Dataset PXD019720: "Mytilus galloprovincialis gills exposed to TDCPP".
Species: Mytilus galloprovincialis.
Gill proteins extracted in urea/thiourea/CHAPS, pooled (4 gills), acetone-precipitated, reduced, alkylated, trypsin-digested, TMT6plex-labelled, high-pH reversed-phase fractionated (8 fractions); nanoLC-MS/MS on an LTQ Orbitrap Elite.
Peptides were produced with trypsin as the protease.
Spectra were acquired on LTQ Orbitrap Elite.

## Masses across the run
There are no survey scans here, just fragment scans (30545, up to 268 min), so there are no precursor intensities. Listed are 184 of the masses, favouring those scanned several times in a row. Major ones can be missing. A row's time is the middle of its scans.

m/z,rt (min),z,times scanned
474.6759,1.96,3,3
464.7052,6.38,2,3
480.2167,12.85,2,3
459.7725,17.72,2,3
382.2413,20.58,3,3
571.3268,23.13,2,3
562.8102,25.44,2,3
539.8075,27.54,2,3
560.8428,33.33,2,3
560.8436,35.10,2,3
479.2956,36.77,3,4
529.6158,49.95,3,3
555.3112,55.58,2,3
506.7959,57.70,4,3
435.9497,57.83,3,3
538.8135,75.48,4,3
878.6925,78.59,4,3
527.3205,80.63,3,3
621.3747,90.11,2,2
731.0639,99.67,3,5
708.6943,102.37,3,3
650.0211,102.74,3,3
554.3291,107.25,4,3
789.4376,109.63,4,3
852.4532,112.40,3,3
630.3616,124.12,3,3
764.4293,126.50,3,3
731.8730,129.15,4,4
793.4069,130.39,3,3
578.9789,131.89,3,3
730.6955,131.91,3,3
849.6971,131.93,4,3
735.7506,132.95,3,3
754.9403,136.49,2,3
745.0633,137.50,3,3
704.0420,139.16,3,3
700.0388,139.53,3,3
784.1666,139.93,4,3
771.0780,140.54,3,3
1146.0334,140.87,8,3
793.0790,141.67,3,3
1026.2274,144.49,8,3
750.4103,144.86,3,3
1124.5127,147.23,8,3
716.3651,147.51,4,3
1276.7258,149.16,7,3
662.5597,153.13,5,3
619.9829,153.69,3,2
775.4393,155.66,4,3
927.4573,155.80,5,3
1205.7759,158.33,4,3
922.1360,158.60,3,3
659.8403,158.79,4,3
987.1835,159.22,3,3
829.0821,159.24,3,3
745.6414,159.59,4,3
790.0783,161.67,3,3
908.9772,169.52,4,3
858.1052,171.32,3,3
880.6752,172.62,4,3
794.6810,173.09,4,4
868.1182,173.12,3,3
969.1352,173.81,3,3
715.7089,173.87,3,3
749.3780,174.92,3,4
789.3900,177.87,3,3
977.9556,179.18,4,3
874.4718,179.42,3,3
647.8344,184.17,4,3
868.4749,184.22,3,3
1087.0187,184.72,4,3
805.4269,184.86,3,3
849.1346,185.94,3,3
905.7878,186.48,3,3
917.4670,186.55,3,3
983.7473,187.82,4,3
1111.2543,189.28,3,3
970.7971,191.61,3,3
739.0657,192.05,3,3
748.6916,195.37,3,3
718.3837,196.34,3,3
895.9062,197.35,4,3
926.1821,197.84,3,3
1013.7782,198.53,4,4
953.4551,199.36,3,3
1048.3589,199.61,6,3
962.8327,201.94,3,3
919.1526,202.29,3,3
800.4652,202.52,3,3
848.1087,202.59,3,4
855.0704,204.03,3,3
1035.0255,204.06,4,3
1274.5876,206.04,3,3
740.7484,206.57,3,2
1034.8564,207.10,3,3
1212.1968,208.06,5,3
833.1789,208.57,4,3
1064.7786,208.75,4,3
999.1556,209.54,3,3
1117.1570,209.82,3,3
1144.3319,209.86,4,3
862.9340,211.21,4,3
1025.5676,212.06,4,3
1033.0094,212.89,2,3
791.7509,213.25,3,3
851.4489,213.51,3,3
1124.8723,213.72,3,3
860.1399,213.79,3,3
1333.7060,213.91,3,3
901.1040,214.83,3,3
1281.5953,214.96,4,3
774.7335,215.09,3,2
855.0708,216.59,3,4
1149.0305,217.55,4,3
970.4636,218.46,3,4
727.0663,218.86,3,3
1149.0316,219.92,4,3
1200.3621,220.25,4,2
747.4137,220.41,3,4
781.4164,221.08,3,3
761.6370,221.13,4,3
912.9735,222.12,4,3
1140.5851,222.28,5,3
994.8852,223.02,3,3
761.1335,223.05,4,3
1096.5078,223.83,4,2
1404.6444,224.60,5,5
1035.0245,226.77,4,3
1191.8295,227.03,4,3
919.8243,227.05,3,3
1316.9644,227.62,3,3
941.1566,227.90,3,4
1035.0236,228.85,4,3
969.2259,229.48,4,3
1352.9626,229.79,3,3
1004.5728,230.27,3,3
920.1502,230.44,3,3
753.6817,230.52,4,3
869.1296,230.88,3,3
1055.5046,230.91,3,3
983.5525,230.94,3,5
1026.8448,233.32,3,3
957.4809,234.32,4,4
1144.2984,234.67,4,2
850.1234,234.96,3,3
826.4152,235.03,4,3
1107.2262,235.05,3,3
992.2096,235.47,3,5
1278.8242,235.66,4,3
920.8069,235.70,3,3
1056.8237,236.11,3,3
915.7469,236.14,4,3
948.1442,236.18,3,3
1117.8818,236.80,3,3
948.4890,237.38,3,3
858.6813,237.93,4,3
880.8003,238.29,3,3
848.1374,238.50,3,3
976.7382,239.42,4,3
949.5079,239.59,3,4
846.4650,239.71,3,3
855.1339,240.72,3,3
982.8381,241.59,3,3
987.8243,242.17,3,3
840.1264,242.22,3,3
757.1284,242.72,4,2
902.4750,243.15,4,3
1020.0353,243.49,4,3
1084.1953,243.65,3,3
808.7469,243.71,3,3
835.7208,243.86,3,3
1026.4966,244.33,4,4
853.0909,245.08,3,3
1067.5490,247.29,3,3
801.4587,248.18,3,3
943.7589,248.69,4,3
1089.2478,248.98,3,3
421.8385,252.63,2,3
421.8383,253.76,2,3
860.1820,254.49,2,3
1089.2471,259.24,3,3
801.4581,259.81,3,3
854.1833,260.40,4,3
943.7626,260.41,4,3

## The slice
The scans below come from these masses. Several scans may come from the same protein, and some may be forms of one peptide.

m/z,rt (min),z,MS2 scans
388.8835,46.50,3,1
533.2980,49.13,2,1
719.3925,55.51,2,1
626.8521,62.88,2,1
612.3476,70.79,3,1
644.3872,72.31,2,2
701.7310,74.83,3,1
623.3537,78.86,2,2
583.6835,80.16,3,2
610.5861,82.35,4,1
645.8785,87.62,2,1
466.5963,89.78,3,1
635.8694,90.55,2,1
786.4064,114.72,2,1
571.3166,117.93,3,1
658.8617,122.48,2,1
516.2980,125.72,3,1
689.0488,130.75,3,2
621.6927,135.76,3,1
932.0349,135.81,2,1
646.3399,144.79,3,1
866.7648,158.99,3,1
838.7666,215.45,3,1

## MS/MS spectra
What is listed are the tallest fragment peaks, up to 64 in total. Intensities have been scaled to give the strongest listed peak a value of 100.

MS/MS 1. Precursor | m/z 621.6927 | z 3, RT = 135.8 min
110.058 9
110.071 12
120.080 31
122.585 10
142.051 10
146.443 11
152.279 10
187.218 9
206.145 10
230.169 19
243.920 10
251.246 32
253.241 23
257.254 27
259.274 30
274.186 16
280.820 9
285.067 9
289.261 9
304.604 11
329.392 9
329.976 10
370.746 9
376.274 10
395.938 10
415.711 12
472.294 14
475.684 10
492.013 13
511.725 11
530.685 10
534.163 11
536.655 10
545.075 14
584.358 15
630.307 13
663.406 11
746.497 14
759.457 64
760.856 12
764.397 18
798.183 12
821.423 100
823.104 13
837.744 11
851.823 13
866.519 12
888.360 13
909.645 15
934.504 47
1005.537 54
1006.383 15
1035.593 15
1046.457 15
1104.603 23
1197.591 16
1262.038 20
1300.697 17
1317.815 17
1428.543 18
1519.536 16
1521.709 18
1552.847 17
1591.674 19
Peak labels: 376.27 = y1 +K[TMT6plex] | 759.46 = y5 | 472.29 = b2 +[TMT6plex]-LE | 764.40 = b4 +YE | 821.42 = b5 +G | 934.50 = b6 +I | 1005.54 = b7 +A | 1104.60 = b8 +V | 230.17 = cleaved tag
Candidates, best first:
1. [TMT6plex]-LEYEGIAVPANTK[TMT6plex] (near certain, 99%)
Protein: Cilia- and flagella-associated protein 161 (MGAL_10B009340, A0A8B6F3H7)

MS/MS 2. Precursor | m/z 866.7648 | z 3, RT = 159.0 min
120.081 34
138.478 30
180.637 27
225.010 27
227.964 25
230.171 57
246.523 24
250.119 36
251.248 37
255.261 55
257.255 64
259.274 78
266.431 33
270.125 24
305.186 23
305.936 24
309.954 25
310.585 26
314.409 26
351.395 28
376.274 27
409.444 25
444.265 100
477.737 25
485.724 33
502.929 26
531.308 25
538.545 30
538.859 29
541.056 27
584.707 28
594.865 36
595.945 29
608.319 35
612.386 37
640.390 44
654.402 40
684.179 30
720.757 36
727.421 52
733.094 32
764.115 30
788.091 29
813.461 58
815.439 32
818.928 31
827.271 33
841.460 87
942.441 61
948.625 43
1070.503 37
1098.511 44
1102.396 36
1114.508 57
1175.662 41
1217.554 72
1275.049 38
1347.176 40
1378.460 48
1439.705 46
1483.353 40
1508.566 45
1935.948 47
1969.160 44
Peak labels: 942.44 = y7 | 1070.50 = y8 +Q | 1217.55 = y9 +F | 444.27 = b2 +[TMT6plex]-DV | 640.39 = b4 +PV | 727.42 = b5 +S | 841.46 = b6 +N | 813.46 = a6 | 120.08 = immonium F | 230.17 = cleaved tag
Candidates, best first:
1. [TMT6plex]-DVPVSNPENSLFQYQNFQSR (very likely, 90%)
Protein: Cilia- and flagella-associated protein 54 (MGAL_10B075057, A0A8B6BSB9)

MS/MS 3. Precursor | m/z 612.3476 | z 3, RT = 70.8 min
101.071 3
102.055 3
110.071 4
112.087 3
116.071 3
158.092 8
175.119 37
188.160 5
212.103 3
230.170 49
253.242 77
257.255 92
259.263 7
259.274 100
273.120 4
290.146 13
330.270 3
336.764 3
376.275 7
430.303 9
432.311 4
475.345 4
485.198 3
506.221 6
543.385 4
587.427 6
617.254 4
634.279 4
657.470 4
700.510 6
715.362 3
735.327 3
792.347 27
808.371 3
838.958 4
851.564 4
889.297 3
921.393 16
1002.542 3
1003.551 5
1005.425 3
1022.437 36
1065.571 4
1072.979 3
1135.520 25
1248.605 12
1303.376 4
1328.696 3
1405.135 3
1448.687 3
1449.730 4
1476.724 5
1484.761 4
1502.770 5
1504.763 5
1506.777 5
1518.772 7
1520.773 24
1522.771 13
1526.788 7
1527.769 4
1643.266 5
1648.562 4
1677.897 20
Peak labels: 175.12 = y1 +R | 290.15 = y2 +D | 506.22 = y4 +SE | 634.28 = y5 +Q | 735.33 = y6 +T | 792.35 = y7 +G | 921.39 = y8 +E | 1022.44 = y9 +T | 1135.52 = y10 +L | 1248.61 = y11 +L | 587.43 = b1 +[TMT6plex]-K[TMT6plex] | 700.51 = b2 +L | 158.09 = y1-NH3 | 273.12 = y2-NH3 | 617.25 = y5-NH3 | 101.07 = immonium Q | 102.06 = immonium E | 112.09 = immonium R-NH3 | 230.17 = cleaved tag
Candidates, best first:
1. [TMT6plex]-K[TMT6plex]LLTEGTQSEDR (near certain, 99%)
Protein: Protocadherin Fat 4 (MGAL_10B050667, A0A8B6C553)

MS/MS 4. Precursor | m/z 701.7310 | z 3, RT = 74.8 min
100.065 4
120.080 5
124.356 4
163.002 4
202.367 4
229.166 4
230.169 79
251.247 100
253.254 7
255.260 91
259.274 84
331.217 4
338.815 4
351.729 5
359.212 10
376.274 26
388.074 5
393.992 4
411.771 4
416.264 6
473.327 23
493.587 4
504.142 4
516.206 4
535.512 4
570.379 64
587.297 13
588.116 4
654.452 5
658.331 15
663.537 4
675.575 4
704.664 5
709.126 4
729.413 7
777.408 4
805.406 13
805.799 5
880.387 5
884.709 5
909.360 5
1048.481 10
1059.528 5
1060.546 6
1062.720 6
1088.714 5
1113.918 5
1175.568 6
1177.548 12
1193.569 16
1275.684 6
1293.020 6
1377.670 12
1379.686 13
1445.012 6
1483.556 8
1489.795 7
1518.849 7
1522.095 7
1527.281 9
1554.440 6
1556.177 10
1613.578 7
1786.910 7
Peak labels: 376.27 = y1 +K[TMT6plex] | 473.33 = y2 +P | 570.38 = y3 +P | 359.21 = b1 +[TMT6plex]-E | 587.30 = b3 +NN | 658.33 = b4 +A | 805.41 = b5 +F | 1048.48 = b7 +NE | 331.22 = a1 | 777.41 = a5 | 120.08 = immonium F | 230.17 = cleaved tag
Candidates, best first:
1. [TMT6plex]-ENNAFNEQK[TMT6plex]PPK[TMT6plex] (near certain, 99%)
Protein: Uncharacterized protein (MGAL_10B020840, A0A8B6FGP2)

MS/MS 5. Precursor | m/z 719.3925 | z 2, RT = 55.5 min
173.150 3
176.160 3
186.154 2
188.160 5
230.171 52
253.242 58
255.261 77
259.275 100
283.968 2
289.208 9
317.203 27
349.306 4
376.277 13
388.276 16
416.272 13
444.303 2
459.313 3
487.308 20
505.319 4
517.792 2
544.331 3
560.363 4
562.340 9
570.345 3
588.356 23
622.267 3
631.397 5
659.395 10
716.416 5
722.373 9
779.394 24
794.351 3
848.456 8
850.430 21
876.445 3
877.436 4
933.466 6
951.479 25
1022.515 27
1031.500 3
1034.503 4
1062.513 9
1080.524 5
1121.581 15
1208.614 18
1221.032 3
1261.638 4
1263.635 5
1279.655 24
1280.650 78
Peak labels: 376.28 = y1 +K[TMT6plex] | 505.32 = y2 +E | 562.34 = y3 +G | 722.37 = y4 +C[Carbamidomethyl] | 779.39 = y5 +G | 850.43 = y6 +A | 951.48 = y7 +T | 1022.52 = y8 +A | 1121.58 = y9 +V | 317.20 = b1 +[TMT6plex]-S | 416.27 = b2 +V | 487.31 = b3 +A | 588.36 = b4 +T | 659.40 = b5 +A | 716.42 = b6 +G | 876.45 = b7 +C[Carbamidomethyl] | 933.47 = b8 +G | 1062.51 = b9 +E | 544.33 = y3-H2O | 570.35 = b4-H2O | 289.21 = a1 | 388.28 = a2 | 459.31 = a3 | 560.36 = a4 | 631.40 = a5 | 848.46 = a7 | 230.17 = cleaved tag
Candidates, best first:
1. [TMT6plex]-SVATAGC[Carbamidomethyl]GEK[TMT6plex] (near certain, 99%)
Protein: C-type lectin domain-containing protein (MGAL_10B001603, A0A8B6EXG5)

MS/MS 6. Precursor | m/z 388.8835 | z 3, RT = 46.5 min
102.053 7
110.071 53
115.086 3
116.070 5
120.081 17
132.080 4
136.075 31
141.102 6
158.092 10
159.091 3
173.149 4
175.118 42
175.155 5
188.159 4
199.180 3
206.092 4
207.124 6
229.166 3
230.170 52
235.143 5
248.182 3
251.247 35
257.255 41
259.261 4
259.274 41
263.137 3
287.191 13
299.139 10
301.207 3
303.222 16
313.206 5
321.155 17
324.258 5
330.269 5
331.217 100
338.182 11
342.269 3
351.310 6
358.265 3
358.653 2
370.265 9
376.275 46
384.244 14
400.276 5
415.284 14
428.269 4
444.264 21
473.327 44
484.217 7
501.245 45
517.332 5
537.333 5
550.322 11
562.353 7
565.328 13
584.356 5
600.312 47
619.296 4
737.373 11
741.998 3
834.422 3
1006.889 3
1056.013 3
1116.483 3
Peak labels: 175.12 = y1 +R | 338.18 = y2 +Y | 501.25 = y3 +Y | 600.31 = y4 +V | 737.37 = y5 +H | 834.42 = y6 +P | 331.22 = b1 +[TMT6plex]-T | 428.27 = b2 +P | 565.33 = b3 +H | 158.09 = y1-NH3 | 321.16 = y2-NH3 | 484.22 = y3-NH3 | 303.22 = a1 | 400.28 = a2 | 537.33 = a3 | 235.14 = internal VY-CO | 263.14 = internal VY | 110.07 = immonium H | 136.08 = immonium Y | 230.17 = cleaved tag
Candidates, best first:
1. [TMT6plex]-TPHVYYR (near certain, 99%)
Protein: Ubiquitin carboxyl-terminal hydrolase 9/24 (MGAL_10B029378, A0A8B6BZS0)

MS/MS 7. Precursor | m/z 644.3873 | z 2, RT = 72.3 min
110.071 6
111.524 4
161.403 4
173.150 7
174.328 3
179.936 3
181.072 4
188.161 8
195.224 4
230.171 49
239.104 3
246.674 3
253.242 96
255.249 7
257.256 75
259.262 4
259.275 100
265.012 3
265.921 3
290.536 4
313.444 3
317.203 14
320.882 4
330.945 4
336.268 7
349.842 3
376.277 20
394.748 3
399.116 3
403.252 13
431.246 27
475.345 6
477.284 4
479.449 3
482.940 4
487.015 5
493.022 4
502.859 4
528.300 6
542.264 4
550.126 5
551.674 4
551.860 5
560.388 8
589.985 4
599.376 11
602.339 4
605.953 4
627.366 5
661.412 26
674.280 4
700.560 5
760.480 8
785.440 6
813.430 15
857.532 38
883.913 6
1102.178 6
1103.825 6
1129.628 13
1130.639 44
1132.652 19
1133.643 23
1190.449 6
Peak labels: 376.28 = y1 +K[TMT6plex] | 475.35 = y2 +V | 661.41 = y4 +GE | 760.48 = y5 +V | 857.53 = y6 +P | 317.20 = b1 +[TMT6plex]-S | 431.25 = b2 +N | 528.30 = b3 +P | 627.37 = b4 +V | 813.43 = b6 +GE | 477.28 = y7-H2O 2+ | 403.25 = a2 | 599.38 = a4 | 785.44 = a6 | 230.17 = cleaved tag
Candidates, best first:
1. [TMT6plex]-SNPVGEVK[TMT6plex] (near certain, 99%)
Protein: Sulfotransferase domain-containing protein (MGAL_10B054120, A0A8B6HGU1)

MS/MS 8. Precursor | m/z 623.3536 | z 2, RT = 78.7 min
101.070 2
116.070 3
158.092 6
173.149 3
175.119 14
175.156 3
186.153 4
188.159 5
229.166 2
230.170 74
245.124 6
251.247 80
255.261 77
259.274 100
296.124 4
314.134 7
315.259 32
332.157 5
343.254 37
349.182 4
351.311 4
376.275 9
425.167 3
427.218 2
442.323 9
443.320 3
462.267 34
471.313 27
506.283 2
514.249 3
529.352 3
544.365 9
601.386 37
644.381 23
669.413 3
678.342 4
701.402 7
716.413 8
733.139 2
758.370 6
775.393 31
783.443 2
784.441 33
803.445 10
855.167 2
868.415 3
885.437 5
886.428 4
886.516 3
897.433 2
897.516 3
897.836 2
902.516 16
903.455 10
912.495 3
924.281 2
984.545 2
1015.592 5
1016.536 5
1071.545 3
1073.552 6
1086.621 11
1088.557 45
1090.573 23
Peak labels: 175.12 = y1 +R | 349.18 = y3 +SS | 462.27 = y4 +I | 678.34 = y6 +TD | 775.39 = y7 +P | 903.46 = y8 +Q | 343.25 = b1 +[TMT6plex]-L | 471.31 = b2 +Q | 669.41 = b4 +PT | 784.44 = b5 +D | 897.52 = b6 +I | 158.09 = y1-NH3 | 245.12 = y2-NH3 | 332.16 = y3-NH3 | 758.37 = y7-NH3 | 885.44 = y8-H2O | 886.43 = y8-NH3 | 315.26 = a1 | 443.32 = a2 | 296.12 = internal PTD-H2O | 314.13 = internal PTD | 427.22 = internal PTDI | 514.25 = internal PTDIS | 101.07 = immonium Q | 230.17 = cleaved tag
Candidates, best first:
1. [TMT6plex]-LQPTDISSR (near certain, 99%)
Protein: Uncharacterized protein (MGAL_10B020840, A0A8B6FGP2)

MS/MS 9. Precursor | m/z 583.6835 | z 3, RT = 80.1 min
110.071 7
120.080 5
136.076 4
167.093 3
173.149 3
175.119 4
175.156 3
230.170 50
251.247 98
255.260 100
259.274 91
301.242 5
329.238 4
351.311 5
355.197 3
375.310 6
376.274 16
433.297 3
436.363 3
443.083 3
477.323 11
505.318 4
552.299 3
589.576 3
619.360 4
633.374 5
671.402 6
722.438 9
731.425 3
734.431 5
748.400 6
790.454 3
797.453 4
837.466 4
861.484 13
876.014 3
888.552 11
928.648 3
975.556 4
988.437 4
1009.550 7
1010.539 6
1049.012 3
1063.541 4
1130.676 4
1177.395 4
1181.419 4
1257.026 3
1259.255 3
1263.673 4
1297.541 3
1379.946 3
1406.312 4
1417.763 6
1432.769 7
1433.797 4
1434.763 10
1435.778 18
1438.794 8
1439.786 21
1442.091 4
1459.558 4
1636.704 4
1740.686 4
Peak labels: 376.27 = y1 +K[TMT6plex] | 505.32 = y2 +E | 619.36 = y3 +N | 748.40 = y4 +E | 861.48 = y5 +L | 888.55 = b4 | 1130.68 = b6 +LE | 230.17 = cleaved tag
Candidates, best first:
1. [TMT6plex]-EK[TMT6plex]ATLENEK[TMT6plex] (very likely, 85%)
2. something unlisted (long shot, 15%)
Protein: Mitochondria-eating protein (MGAL_10B063926, A0A8B6CKF4)

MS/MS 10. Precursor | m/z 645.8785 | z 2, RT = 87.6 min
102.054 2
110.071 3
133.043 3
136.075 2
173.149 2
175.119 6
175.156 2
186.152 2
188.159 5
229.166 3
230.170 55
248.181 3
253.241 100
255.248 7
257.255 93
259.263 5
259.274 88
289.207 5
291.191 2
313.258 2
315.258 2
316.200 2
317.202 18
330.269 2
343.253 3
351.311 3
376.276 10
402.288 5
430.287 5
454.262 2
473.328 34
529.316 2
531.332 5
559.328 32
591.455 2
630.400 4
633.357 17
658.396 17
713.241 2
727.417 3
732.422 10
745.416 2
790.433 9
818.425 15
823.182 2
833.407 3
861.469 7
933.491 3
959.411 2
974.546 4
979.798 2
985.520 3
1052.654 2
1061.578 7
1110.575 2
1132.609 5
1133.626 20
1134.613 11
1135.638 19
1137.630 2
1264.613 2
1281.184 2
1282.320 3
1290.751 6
Peak labels: 376.28 = y1 +K[TMT6plex] | 473.33 = y2 +P | 633.36 = y3 +C[Carbamidomethyl] | 732.42 = y4 +V | 861.47 = y5 +E | 974.55 = y6 +I | 317.20 = b1 +[TMT6plex]-S | 430.29 = b2 +I | 559.33 = b3 +E | 658.40 = b4 +V | 818.43 = b5 +C[Carbamidomethyl] | 289.21 = a1 | 402.29 = a2 | 531.33 = a3 | 630.40 = a4 | 790.43 = a5 | 1290.75 = prec | 102.05 = immonium E | 133.04 = immonium C(cam) | 230.17 = cleaved tag
Candidates, best first:
1. [TMT6plex]-SIEVC[Carbamidomethyl]PK[TMT6plex] (near certain, 99%)
Protein: Ig-like domain-containing protein (MGAL_10B019358, A0A8B6F7C7)

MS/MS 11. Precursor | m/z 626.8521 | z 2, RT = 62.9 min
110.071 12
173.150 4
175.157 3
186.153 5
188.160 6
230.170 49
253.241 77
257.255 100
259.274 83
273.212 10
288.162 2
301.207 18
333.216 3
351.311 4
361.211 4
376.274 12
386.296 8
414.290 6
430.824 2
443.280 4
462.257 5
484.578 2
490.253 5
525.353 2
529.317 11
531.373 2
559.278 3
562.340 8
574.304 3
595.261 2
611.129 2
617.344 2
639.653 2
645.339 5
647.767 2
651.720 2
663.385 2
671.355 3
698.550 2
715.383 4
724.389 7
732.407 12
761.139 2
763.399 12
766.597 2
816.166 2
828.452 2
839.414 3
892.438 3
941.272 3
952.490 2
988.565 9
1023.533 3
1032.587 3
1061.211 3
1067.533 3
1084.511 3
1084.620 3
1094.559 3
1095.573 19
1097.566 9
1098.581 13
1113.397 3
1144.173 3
Peak labels: 376.27 = y1 +K[TMT6plex] | 724.39 = y4 +TC[Carbamidomethyl]S | 839.41 = y5 +D | 952.49 = y6 +I | 301.21 = b1 +[TMT6plex]-A | 414.29 = b2 +I | 529.32 = b3 +D | 273.21 = a1 | 386.30 = a2 | 230.17 = cleaved tag
Candidates, best first:
1. [TMT6plex]-AIDTC[Carbamidomethyl]SK[TMT6plex] (very likely, 85%)
2. something unlisted (long shot, 15%)
Protein: Cilia- and flagella-associated protein 54 (MGAL_10B075057, A0A8B6BSB9)

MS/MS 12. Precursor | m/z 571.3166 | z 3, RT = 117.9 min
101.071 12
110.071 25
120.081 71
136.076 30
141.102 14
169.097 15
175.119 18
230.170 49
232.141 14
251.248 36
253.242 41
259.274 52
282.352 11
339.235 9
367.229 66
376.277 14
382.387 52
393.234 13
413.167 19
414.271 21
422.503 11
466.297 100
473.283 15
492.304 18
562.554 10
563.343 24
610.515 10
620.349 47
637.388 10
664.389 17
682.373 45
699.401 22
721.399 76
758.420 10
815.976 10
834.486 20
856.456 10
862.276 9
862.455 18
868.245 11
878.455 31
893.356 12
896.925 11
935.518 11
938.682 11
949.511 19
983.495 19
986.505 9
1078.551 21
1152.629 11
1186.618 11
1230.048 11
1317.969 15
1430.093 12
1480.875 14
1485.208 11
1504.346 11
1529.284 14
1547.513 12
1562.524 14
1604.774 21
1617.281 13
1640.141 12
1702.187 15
Peak labels: 175.12 = y1 +R | 232.14 = y2 +G | 473.28 = y4 +QL | 620.35 = y5 +F | 721.40 = y6 +T | 834.49 = y7 +I | 949.51 = y8 +D | 1078.55 = y9 +E | 367.23 = b1 +[TMT6plex]-H | 466.30 = b2 +V | 878.46 = b6 | 339.24 = a1 | 413.17 = internal PAED | 101.07 = immonium Q | 110.07 = immonium H | 120.08 = immonium F | 230.17 = cleaved tag
Candidates, best first:
1. [TMT6plex]-HVPAEDITFQLGR (near certain, 99%)
Protein: DNA-repair protein XRCC4 (MGAL_10B091545, A0A8B6EY82)

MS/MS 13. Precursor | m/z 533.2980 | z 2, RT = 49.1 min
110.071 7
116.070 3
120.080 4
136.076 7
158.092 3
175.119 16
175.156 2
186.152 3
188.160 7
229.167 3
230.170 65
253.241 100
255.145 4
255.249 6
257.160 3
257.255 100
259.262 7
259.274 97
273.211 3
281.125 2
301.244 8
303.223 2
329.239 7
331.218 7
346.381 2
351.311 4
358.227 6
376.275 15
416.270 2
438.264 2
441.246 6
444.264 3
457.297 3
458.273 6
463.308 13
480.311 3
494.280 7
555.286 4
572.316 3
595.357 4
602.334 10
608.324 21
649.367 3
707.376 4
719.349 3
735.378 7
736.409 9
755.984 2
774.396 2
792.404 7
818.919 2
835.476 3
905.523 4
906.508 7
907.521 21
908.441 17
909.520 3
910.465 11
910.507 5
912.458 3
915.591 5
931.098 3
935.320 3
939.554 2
Peak labels: 175.12 = y1 +R | 458.27 = y4 +PSV | 572.32 = y5 +N | 735.38 = y6 +Y | 331.22 = b1 +[TMT6plex]-T | 494.28 = b2 +Y | 608.32 = b3 +N | 792.40 = b5 +PS | 158.09 = y1-NH3 | 257.16 = y2-NH3 | 441.25 = y4-NH3 | 555.29 = y5-NH3 | 774.40 = b5-H2O | 303.22 = a1 | 136.08 = immonium Y | 230.17 = cleaved tag
Candidates, best first:
1. [TMT6plex]-TYNPSVR (very likely, 90%)
Protein: Cilia- and flagella-associated protein 161 (MGAL_10B009340, A0A8B6F3H7)

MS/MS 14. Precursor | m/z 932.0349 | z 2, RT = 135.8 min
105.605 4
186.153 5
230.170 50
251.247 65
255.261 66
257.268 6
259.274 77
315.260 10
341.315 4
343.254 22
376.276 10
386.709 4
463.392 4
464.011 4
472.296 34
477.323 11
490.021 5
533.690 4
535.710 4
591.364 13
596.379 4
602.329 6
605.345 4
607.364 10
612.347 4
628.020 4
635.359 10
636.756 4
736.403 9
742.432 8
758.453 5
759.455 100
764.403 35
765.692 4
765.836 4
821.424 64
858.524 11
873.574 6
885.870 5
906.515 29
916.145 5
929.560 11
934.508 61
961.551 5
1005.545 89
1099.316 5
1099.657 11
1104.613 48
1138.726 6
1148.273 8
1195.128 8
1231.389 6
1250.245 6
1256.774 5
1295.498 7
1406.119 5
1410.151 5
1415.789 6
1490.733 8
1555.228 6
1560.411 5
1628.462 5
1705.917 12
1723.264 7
Same neutral mass as scan 1, in a different charge state and at about the same time. Shared peaks include scan 1's b2, b4, b5, b6, b7, b8, y1 and y5.
Peak labels: 376.28 = y1 +K[TMT6plex] | 477.32 = y2 +T | 591.36 = y3 +N | 759.46 = y5 +PA | 858.52 = y6 +V | 929.56 = y7 +A | 1099.66 = y9 +GI | 343.25 = b1 +[TMT6plex]-L | 472.30 = b2 +E | 635.36 = b3 +Y | 764.40 = b4 +E | 821.42 = b5 +G | 934.51 = b6 +I | 1005.55 = b7 +A | 1104.61 = b8 +V | 742.43 = y5-NH3 | 315.26 = a1 | 607.36 = a3 | 736.40 = a4 | 906.52 = a6 | 230.17 = cleaved tag
Candidates, best first:
1. [TMT6plex]-LEYEGIAVPANTK[TMT6plex] (near certain, 99%)
Protein: Cilia- and flagella-associated protein 161 (MGAL_10B009340, A0A8B6F3H7)

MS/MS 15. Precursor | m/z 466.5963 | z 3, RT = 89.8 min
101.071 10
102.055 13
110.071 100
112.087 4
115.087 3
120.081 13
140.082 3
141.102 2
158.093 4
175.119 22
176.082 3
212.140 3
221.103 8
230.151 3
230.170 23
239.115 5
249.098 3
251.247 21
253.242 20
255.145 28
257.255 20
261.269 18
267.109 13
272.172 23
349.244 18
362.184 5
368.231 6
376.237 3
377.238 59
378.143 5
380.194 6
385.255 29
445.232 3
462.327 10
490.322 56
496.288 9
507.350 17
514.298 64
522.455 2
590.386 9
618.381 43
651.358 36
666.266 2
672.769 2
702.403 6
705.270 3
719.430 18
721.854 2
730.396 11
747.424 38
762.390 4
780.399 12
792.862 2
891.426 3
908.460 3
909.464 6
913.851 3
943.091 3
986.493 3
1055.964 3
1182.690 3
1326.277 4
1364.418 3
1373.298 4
Peak labels: 175.12 = y1 +R | 272.17 = y2 +P | 385.26 = y3 +L | 514.30 = y4 +E | 651.36 = y5 +H | 780.40 = y6 +E | 908.46 = y7 +Q | 377.24 = b1 +[TMT6plex]-F | 490.32 = b2 +L | 618.38 = b3 +Q | 747.42 = b4 +E | 158.09 = y1-NH3 | 255.15 = y2-NH3 | 368.23 = y3-NH3 | 496.29 = y4-H2O | 762.39 = y6-H2O | 891.43 = y7-NH3 | 730.40 = b4-NH3 | 349.24 = a1 | 462.33 = a2 | 590.39 = a3 | 719.43 = a4 | 239.12 = internal EH-CO | 249.10 = internal EH-H2O | 267.11 = internal EH | 362.18 = internal HEL-H2O | 380.19 = internal HEL | 101.07 = immonium Q | 102.06 = immonium E | 110.07 = immonium H | 112.09 = immonium R-NH3 | 120.08 = immonium F | 230.17 = cleaved tag
Candidates, best first:
1. [TMT6plex]-FLQEHELPR (near certain, 99%)
Protein: Uncharacterized protein (MGAL_10B020840, A0A8B6FGP2)

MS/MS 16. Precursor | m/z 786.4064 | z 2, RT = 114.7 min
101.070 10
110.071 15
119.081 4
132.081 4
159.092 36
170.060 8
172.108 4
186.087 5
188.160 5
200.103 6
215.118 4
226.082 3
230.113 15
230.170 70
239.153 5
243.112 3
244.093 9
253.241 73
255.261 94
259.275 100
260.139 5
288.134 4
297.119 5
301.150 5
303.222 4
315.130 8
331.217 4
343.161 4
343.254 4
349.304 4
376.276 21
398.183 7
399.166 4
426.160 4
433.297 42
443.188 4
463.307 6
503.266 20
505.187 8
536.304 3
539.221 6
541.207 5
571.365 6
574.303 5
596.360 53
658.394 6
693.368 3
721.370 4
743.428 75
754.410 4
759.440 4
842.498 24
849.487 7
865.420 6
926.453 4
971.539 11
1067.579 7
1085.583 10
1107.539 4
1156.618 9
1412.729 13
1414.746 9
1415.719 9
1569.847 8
Peak labels: 376.28 = y1 +K[TMT6plex] | 433.30 = y2 +G | 596.36 = y3 +Y | 743.43 = y4 +F | 842.50 = y5 +V | 971.54 = y6 +E | 1085.58 = y7 +N | 1156.62 = y8 +A | 693.37 = y10 2+ +TQ | 288.13 = b2 +WT | 1067.58 = y7-H2O | 398.18 = b3-H2O | 399.17 = b3-NH3 | 260.14 = a2 | 297.12 = internal ANE-H2O | 301.15 = internal TQA | 315.13 = internal ANE | 343.16 = internal NEV | 443.19 = internal QANE | 101.07 = immonium Q | 159.09 = immonium W | 230.17 = cleaved tag
Candidates, best first:
1. WTQANEVFYGK[TMT6plex] (near certain, 99%)
Protein: ATP synthase subunit b (MGAL_10B016461, A0A8B6GFA2)

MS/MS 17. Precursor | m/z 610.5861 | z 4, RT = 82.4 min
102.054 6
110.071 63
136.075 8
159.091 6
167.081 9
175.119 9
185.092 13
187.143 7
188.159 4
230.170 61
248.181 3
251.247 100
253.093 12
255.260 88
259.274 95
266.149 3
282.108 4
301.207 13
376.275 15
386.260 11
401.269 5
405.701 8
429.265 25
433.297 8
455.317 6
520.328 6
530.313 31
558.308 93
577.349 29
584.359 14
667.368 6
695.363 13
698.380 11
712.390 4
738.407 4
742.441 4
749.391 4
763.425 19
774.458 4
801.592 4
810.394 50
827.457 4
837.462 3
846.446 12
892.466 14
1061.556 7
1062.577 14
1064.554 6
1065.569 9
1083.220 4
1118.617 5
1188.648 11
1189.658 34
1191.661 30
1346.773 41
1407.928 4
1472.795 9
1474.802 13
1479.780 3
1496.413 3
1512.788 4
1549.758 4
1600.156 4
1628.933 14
Peak labels: 376.28 = y1 +K[TMT6plex] | 433.30 = y2 +G | 520.33 = y3 +S | 577.35 = y4 +G | 763.43 = y5 +W | 892.47 = y6 +E | 1346.77 = y8 +PK[TMT6plex] | 301.21 = b1 +[TMT6plex]-A | 429.27 = b2 +Q | 558.31 = b3 +E | 695.36 = b4 +H | 810.39 = b5 +D | 405.70 = b5 2+ | 1061.56 = y15-NH3 2+ | 401.27 = a2 | 530.31 = a3 | 667.37 = a4 | 584.36 = internal PK[TMT6plex]E | 827.46 = internal PK[TMT6plex]EWG | 102.05 = immonium E | 110.07 = immonium H | 159.09 = immonium W | 230.17 = cleaved tag
Candidates, best first:
1. [TMT6plex]-AQEHDPSVPK[TMT6plex]EWGSGK[TMT6plex] (near certain, 99%)
Protein: Uncharacterized protein (MGAL_10B020840, A0A8B6FGP2)

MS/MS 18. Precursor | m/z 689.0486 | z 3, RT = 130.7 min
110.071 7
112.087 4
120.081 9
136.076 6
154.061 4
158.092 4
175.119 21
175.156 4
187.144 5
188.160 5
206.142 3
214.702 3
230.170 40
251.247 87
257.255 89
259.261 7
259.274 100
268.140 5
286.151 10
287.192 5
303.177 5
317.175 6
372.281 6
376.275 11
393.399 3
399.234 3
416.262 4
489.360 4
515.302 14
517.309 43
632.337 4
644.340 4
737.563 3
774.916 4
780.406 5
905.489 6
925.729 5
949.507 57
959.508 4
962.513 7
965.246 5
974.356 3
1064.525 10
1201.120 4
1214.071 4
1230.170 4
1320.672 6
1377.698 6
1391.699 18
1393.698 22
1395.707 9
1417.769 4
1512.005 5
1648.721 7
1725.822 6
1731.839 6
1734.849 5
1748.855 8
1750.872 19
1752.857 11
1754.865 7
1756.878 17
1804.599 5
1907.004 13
Peak labels: 175.12 = y1 +R | 303.18 = y2 +Q | 416.26 = y3 +I | 517.31 = y4 +T | 632.34 = y5 +D | 949.51 = y8 +GLF | 1064.53 = y9 +D | 287.19 = b1 +[TMT6plex]-G | 515.30 = b3 +ID | 644.34 = b4 +E | 774.92 = b10 2+ | 158.09 = y1-NH3 | 286.15 = y2-NH3 | 399.23 = y3-NH3 | 372.28 = a2 | 112.09 = immonium R-NH3 | 120.08 = immonium F | 230.17 = cleaved tag
Candidates, best first:
1. [TMT6plex]-GIDEK[TMT6plex]DGLFDTIQR (near certain, 99%)
Protein: Ubiquitin carboxyl-terminal hydrolase 9/24 (MGAL_10B029378, A0A8B6BZS0)

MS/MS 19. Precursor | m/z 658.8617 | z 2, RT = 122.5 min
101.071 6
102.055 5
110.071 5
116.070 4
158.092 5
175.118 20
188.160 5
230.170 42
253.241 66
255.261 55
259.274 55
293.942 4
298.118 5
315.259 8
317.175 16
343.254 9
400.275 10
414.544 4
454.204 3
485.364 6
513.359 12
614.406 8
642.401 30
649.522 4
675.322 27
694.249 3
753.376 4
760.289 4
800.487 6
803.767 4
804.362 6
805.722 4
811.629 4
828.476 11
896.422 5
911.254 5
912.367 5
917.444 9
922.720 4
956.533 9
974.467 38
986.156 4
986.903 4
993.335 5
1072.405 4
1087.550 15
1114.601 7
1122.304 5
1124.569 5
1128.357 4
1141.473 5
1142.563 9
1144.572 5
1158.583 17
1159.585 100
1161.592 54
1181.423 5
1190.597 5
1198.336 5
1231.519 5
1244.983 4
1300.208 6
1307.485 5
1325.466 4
Peak labels: 175.12 = y1 +R | 675.32 = y5 | 804.36 = y6 +E | 917.44 = y7 +L | 974.47 = y8 +G | 343.25 = b1 +[TMT6plex]-L | 400.28 = b2 +G | 513.36 = b3 +L | 642.40 = b4 +E | 828.48 = b5 +W | 956.53 = b6 +Q | 158.09 = y1-NH3 | 315.26 = a1 | 485.36 = a3 | 614.41 = a4 | 800.49 = a5 | 101.07 = immonium Q | 102.06 = immonium E | 230.17 = cleaved tag
Candidates, best first:
1. [TMT6plex]-LGLEWQGER (near certain, 99%)
Protein: Uncharacterized protein (MGAL_10B020840, A0A8B6FGP2)

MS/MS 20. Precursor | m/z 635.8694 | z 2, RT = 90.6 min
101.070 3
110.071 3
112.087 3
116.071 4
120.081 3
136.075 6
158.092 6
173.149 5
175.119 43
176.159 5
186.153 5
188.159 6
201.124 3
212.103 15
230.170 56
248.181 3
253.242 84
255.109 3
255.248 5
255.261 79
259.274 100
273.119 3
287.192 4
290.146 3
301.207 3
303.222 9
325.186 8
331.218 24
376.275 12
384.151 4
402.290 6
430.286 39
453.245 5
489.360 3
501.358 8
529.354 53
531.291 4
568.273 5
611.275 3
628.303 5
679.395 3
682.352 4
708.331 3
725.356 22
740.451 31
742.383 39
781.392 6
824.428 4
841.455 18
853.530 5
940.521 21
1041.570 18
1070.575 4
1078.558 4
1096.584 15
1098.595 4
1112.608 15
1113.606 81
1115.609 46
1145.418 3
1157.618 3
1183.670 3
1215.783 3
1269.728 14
Peak labels: 175.12 = y1 +R | 290.15 = y2 +D | 531.29 = y4 +LQ | 742.38 = y6 +PN | 841.46 = y7 +V | 940.52 = y8 +V | 331.22 = b1 +[TMT6plex]-T | 430.29 = b2 +V | 529.35 = b3 +V | 740.45 = b5 +PN | 853.53 = b6 +L | 158.09 = y1-NH3 | 273.12 = y2-NH3 | 628.30 = y5-NH3 | 725.36 = y6-NH3 | 824.43 = y7-NH3 | 303.22 = a1 | 402.29 = a2 | 501.36 = a3 | 325.19 = internal PNL | 453.25 = internal PNLQ | 568.27 = internal PNLQD | 101.07 = immonium Q | 112.09 = immonium R-NH3 | 230.17 = cleaved tag
Candidates, best first:
1. [TMT6plex]-TVVPNLQDR (near certain, 99%)
Protein: Uncharacterized protein (MGAL_10B020840, A0A8B6FGP2)

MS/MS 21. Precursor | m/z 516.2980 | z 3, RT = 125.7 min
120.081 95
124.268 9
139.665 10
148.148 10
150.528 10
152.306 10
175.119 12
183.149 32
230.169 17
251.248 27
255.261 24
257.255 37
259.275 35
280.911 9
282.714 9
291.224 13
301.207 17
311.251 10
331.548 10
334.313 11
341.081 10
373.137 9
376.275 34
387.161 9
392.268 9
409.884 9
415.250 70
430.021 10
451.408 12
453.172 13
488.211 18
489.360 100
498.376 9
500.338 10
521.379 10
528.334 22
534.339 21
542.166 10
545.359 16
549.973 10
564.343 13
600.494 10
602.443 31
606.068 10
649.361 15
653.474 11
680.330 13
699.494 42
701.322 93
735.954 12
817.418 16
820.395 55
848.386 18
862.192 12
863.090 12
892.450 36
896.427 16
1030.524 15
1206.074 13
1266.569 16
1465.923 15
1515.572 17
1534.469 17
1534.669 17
Peak labels: 376.28 = y1 +K[TMT6plex] | 489.36 = y2 +L | 602.44 = y3 +I | 699.49 = y4 +P | 387.16 = b3 +DRD | 488.21 = b4 +T | 701.32 = b6 +VN | 848.39 = b7 +F | 820.40 = a7 | 120.08 = immonium F | 230.17 = cleaved tag
Candidates, best first:
1. DRDTVNFPILK[TMT6plex] (near certain, 99%)
Protein: ATP synthase subunit b (MGAL_10B016461, A0A8B6GFA2)

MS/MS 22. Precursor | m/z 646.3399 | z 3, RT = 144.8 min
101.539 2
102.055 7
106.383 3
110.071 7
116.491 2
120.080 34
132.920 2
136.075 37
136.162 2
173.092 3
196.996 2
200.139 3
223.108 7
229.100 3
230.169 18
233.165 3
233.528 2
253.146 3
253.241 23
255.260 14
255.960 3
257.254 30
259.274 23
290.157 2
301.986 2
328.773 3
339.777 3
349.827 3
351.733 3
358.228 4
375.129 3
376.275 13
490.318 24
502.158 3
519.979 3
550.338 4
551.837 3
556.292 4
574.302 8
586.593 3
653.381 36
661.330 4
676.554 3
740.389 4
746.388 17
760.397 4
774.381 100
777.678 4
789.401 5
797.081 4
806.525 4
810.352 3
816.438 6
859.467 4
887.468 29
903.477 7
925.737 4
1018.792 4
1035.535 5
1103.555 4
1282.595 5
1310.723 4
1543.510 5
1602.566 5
Peak labels: 376.28 = y1 +K[TMT6plex] | 490.32 = y2 +N | 653.38 = y3 +Y | 816.44 = y4 +Y | 903.48 = y5 +S | 358.23 = b1 +[TMT6plex]-Q | 574.30 = b3 +DT | 774.38 = b5 +AE | 887.47 = b6 +I | 556.29 = b3-H2O | 1103.56 = b8-H2O | 746.39 = a5 | 859.47 = a6 | 173.09 = internal TA | 102.06 = immonium E | 120.08 = immonium F | 136.08 = immonium Y | 230.17 = cleaved tag
Candidates, best first:
1. [TMT6plex]-QDTAEIFSYYNK[TMT6plex] (near certain, 99%)
Protein: Ig-like domain-containing protein (MGAL_10B019358, A0A8B6F7C7)

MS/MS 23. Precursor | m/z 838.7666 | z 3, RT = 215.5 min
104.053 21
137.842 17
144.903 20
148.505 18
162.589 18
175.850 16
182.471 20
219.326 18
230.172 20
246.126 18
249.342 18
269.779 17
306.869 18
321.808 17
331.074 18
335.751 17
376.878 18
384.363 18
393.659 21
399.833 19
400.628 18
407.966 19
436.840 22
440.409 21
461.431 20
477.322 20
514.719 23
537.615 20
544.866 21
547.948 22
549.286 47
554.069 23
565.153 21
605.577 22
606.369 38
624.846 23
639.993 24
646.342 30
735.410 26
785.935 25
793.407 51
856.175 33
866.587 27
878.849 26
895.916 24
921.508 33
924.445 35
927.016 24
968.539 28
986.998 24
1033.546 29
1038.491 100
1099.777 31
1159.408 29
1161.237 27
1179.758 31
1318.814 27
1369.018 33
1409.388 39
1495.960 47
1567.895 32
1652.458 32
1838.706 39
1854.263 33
Peak labels: 477.32 = y2 +TK[TMT6plex] | 606.37 = y3 +E | 735.41 = y4 +E | 921.51 = y6 +SV | 549.29 = b3 +[TMT6plex]-GFD | 646.34 = b4 +P | 793.41 = b5 +F | 924.45 = b6 +M | 1038.49 = b7 +N | 104.05 = immonium M | 230.17 = cleaved tag
Candidates, best first:
1. [TMT6plex]-GFDPFMNLVVDESVEETK[TMT6plex] (near certain, 99%)
Protein: Sm protein G (MGAL_10B008898, A0A8B6GT15)

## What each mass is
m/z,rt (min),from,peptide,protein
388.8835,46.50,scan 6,[TMT6plex]-TPHVYYR,Ubiquitin carboxyl-terminal hydrolase 9/24 (A0A8B6BZS0)
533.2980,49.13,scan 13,[TMT6plex]-TYNPSVR,Cilia- and flagella-associated protein 161 (A0A8B6F3H7)
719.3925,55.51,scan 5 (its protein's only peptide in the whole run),[TMT6plex]-SVATAGC[Carbamidomethyl]GEK[TMT6plex],C-type lectin domain-containing protein (A0A8B6EXG5) (rests on one peptide)
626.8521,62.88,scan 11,[TMT6plex]-AIDTC[Carbamidomethyl]SK[TMT6plex],Cilia- and flagella-associated protein 54 (A0A8B6BSB9)
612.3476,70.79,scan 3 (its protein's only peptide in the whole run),[TMT6plex]-K[TMT6plex]LLTEGTQSEDR,Protocadherin Fat 4 (A0A8B6C553) (rests on one peptide)
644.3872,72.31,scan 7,[TMT6plex]-SNPVGEVK[TMT6plex],Sulfotransferase domain-containing protein (A0A8B6HGU1)
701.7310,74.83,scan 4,[TMT6plex]-ENNAFNEQK[TMT6plex]PPK[TMT6plex],Uncharacterized protein (A0A8B6FGP2)
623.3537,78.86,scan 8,[TMT6plex]-LQPTDISSR,Uncharacterized protein (A0A8B6FGP2)
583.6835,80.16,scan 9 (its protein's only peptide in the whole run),[TMT6plex]-EK[TMT6plex]ATLENEK[TMT6plex],Mitochondria-eating protein (A0A8B6CKF4) (rests on one peptide)
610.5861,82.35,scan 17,[TMT6plex]-AQEHDPSVPK[TMT6plex]EWGSGK[TMT6plex],Uncharacterized protein (A0A8B6FGP2)
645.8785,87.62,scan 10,[TMT6plex]-SIEVC[Carbamidomethyl]PK[TMT6plex],Ig-like domain-containing protein (A0A8B6F7C7)
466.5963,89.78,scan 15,[TMT6plex]-FLQEHELPR,Uncharacterized protein (A0A8B6FGP2)
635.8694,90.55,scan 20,[TMT6plex]-TVVPNLQDR,Uncharacterized protein (A0A8B6FGP2)
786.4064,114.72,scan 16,WTQANEVFYGK[TMT6plex],ATP synthase subunit b (A0A8B6GFA2)
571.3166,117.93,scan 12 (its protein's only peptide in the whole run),[TMT6plex]-HVPAEDITFQLGR,DNA-repair protein XRCC4 (A0A8B6EY82) (rests on one peptide)
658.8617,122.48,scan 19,[TMT6plex]-LGLEWQGER,Uncharacterized protein (A0A8B6FGP2)
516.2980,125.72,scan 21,DRDTVNFPILK[TMT6plex],ATP synthase subunit b (A0A8B6GFA2)
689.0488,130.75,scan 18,[TMT6plex]-GIDEK[TMT6plex]DGLFDTIQR,Ubiquitin carboxyl-terminal hydrolase 9/24 (A0A8B6BZS0)
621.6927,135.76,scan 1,[TMT6plex]-LEYEGIAVPANTK[TMT6plex],Cilia- and flagella-associated protein 161 (A0A8B6F3H7)
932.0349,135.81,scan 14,[TMT6plex]-LEYEGIAVPANTK[TMT6plex],Cilia- and flagella-associated protein 161 (A0A8B6F3H7)
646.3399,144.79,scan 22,[TMT6plex]-QDTAEIFSYYNK[TMT6plex],Ig-like domain-containing protein (A0A8B6F7C7)
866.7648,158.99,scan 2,[TMT6plex]-DVPVSNPENSLFQYQNFQSR,Cilia- and flagella-associated protein 54 (A0A8B6BSB9)
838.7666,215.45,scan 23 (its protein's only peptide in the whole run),[TMT6plex]-GFDPFMNLVVDESVEETK[TMT6plex],Sm protein G (A0A8B6GT15) (rests on one peptide)

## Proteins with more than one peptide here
- Scans 1, 13 and 14: 2 peptides of Cilia- and flagella-associated protein 161 (MGAL_10B009340, A0A8B6F3H7). These scans cover residues 5-11 and 206-218 of its 293 residues.
- Scans 2 and 11: 2 peptides of Cilia- and flagella-associated protein 54 (MGAL_10B075057, A0A8B6BSB9). These scans cover residues 1454-1460 and 2513-2532 of its 2968 residues.
- Scans 4, 8, 15, 17, 19 and 20: 6 peptides of Uncharacterized protein (MGAL_10B020840, A0A8B6FGP2). These scans cover residues 9-24, 157-165, 187-195, 531-539, 563-571 and 661-672 of its 820 residues.
- Scans 6 and 18: 2 peptides of Ubiquitin carboxyl-terminal hydrolase 9/24 (MGAL_10B029378, A0A8B6BZS0). These scans cover residues 597-603 and 1979-1992 of its 2217 residues.
- Scans 10 and 22: 2 peptides of Ig-like domain-containing protein (MGAL_10B019358, A0A8B6F7C7). These scans cover residues 51-62 and 170-176 of its 305 residues.
- Scans 16 and 21: 2 peptides of ATP synthase subunit b (MGAL_10B016461, A0A8B6GFA2). These scans cover residues 58-79 of its 288 residues.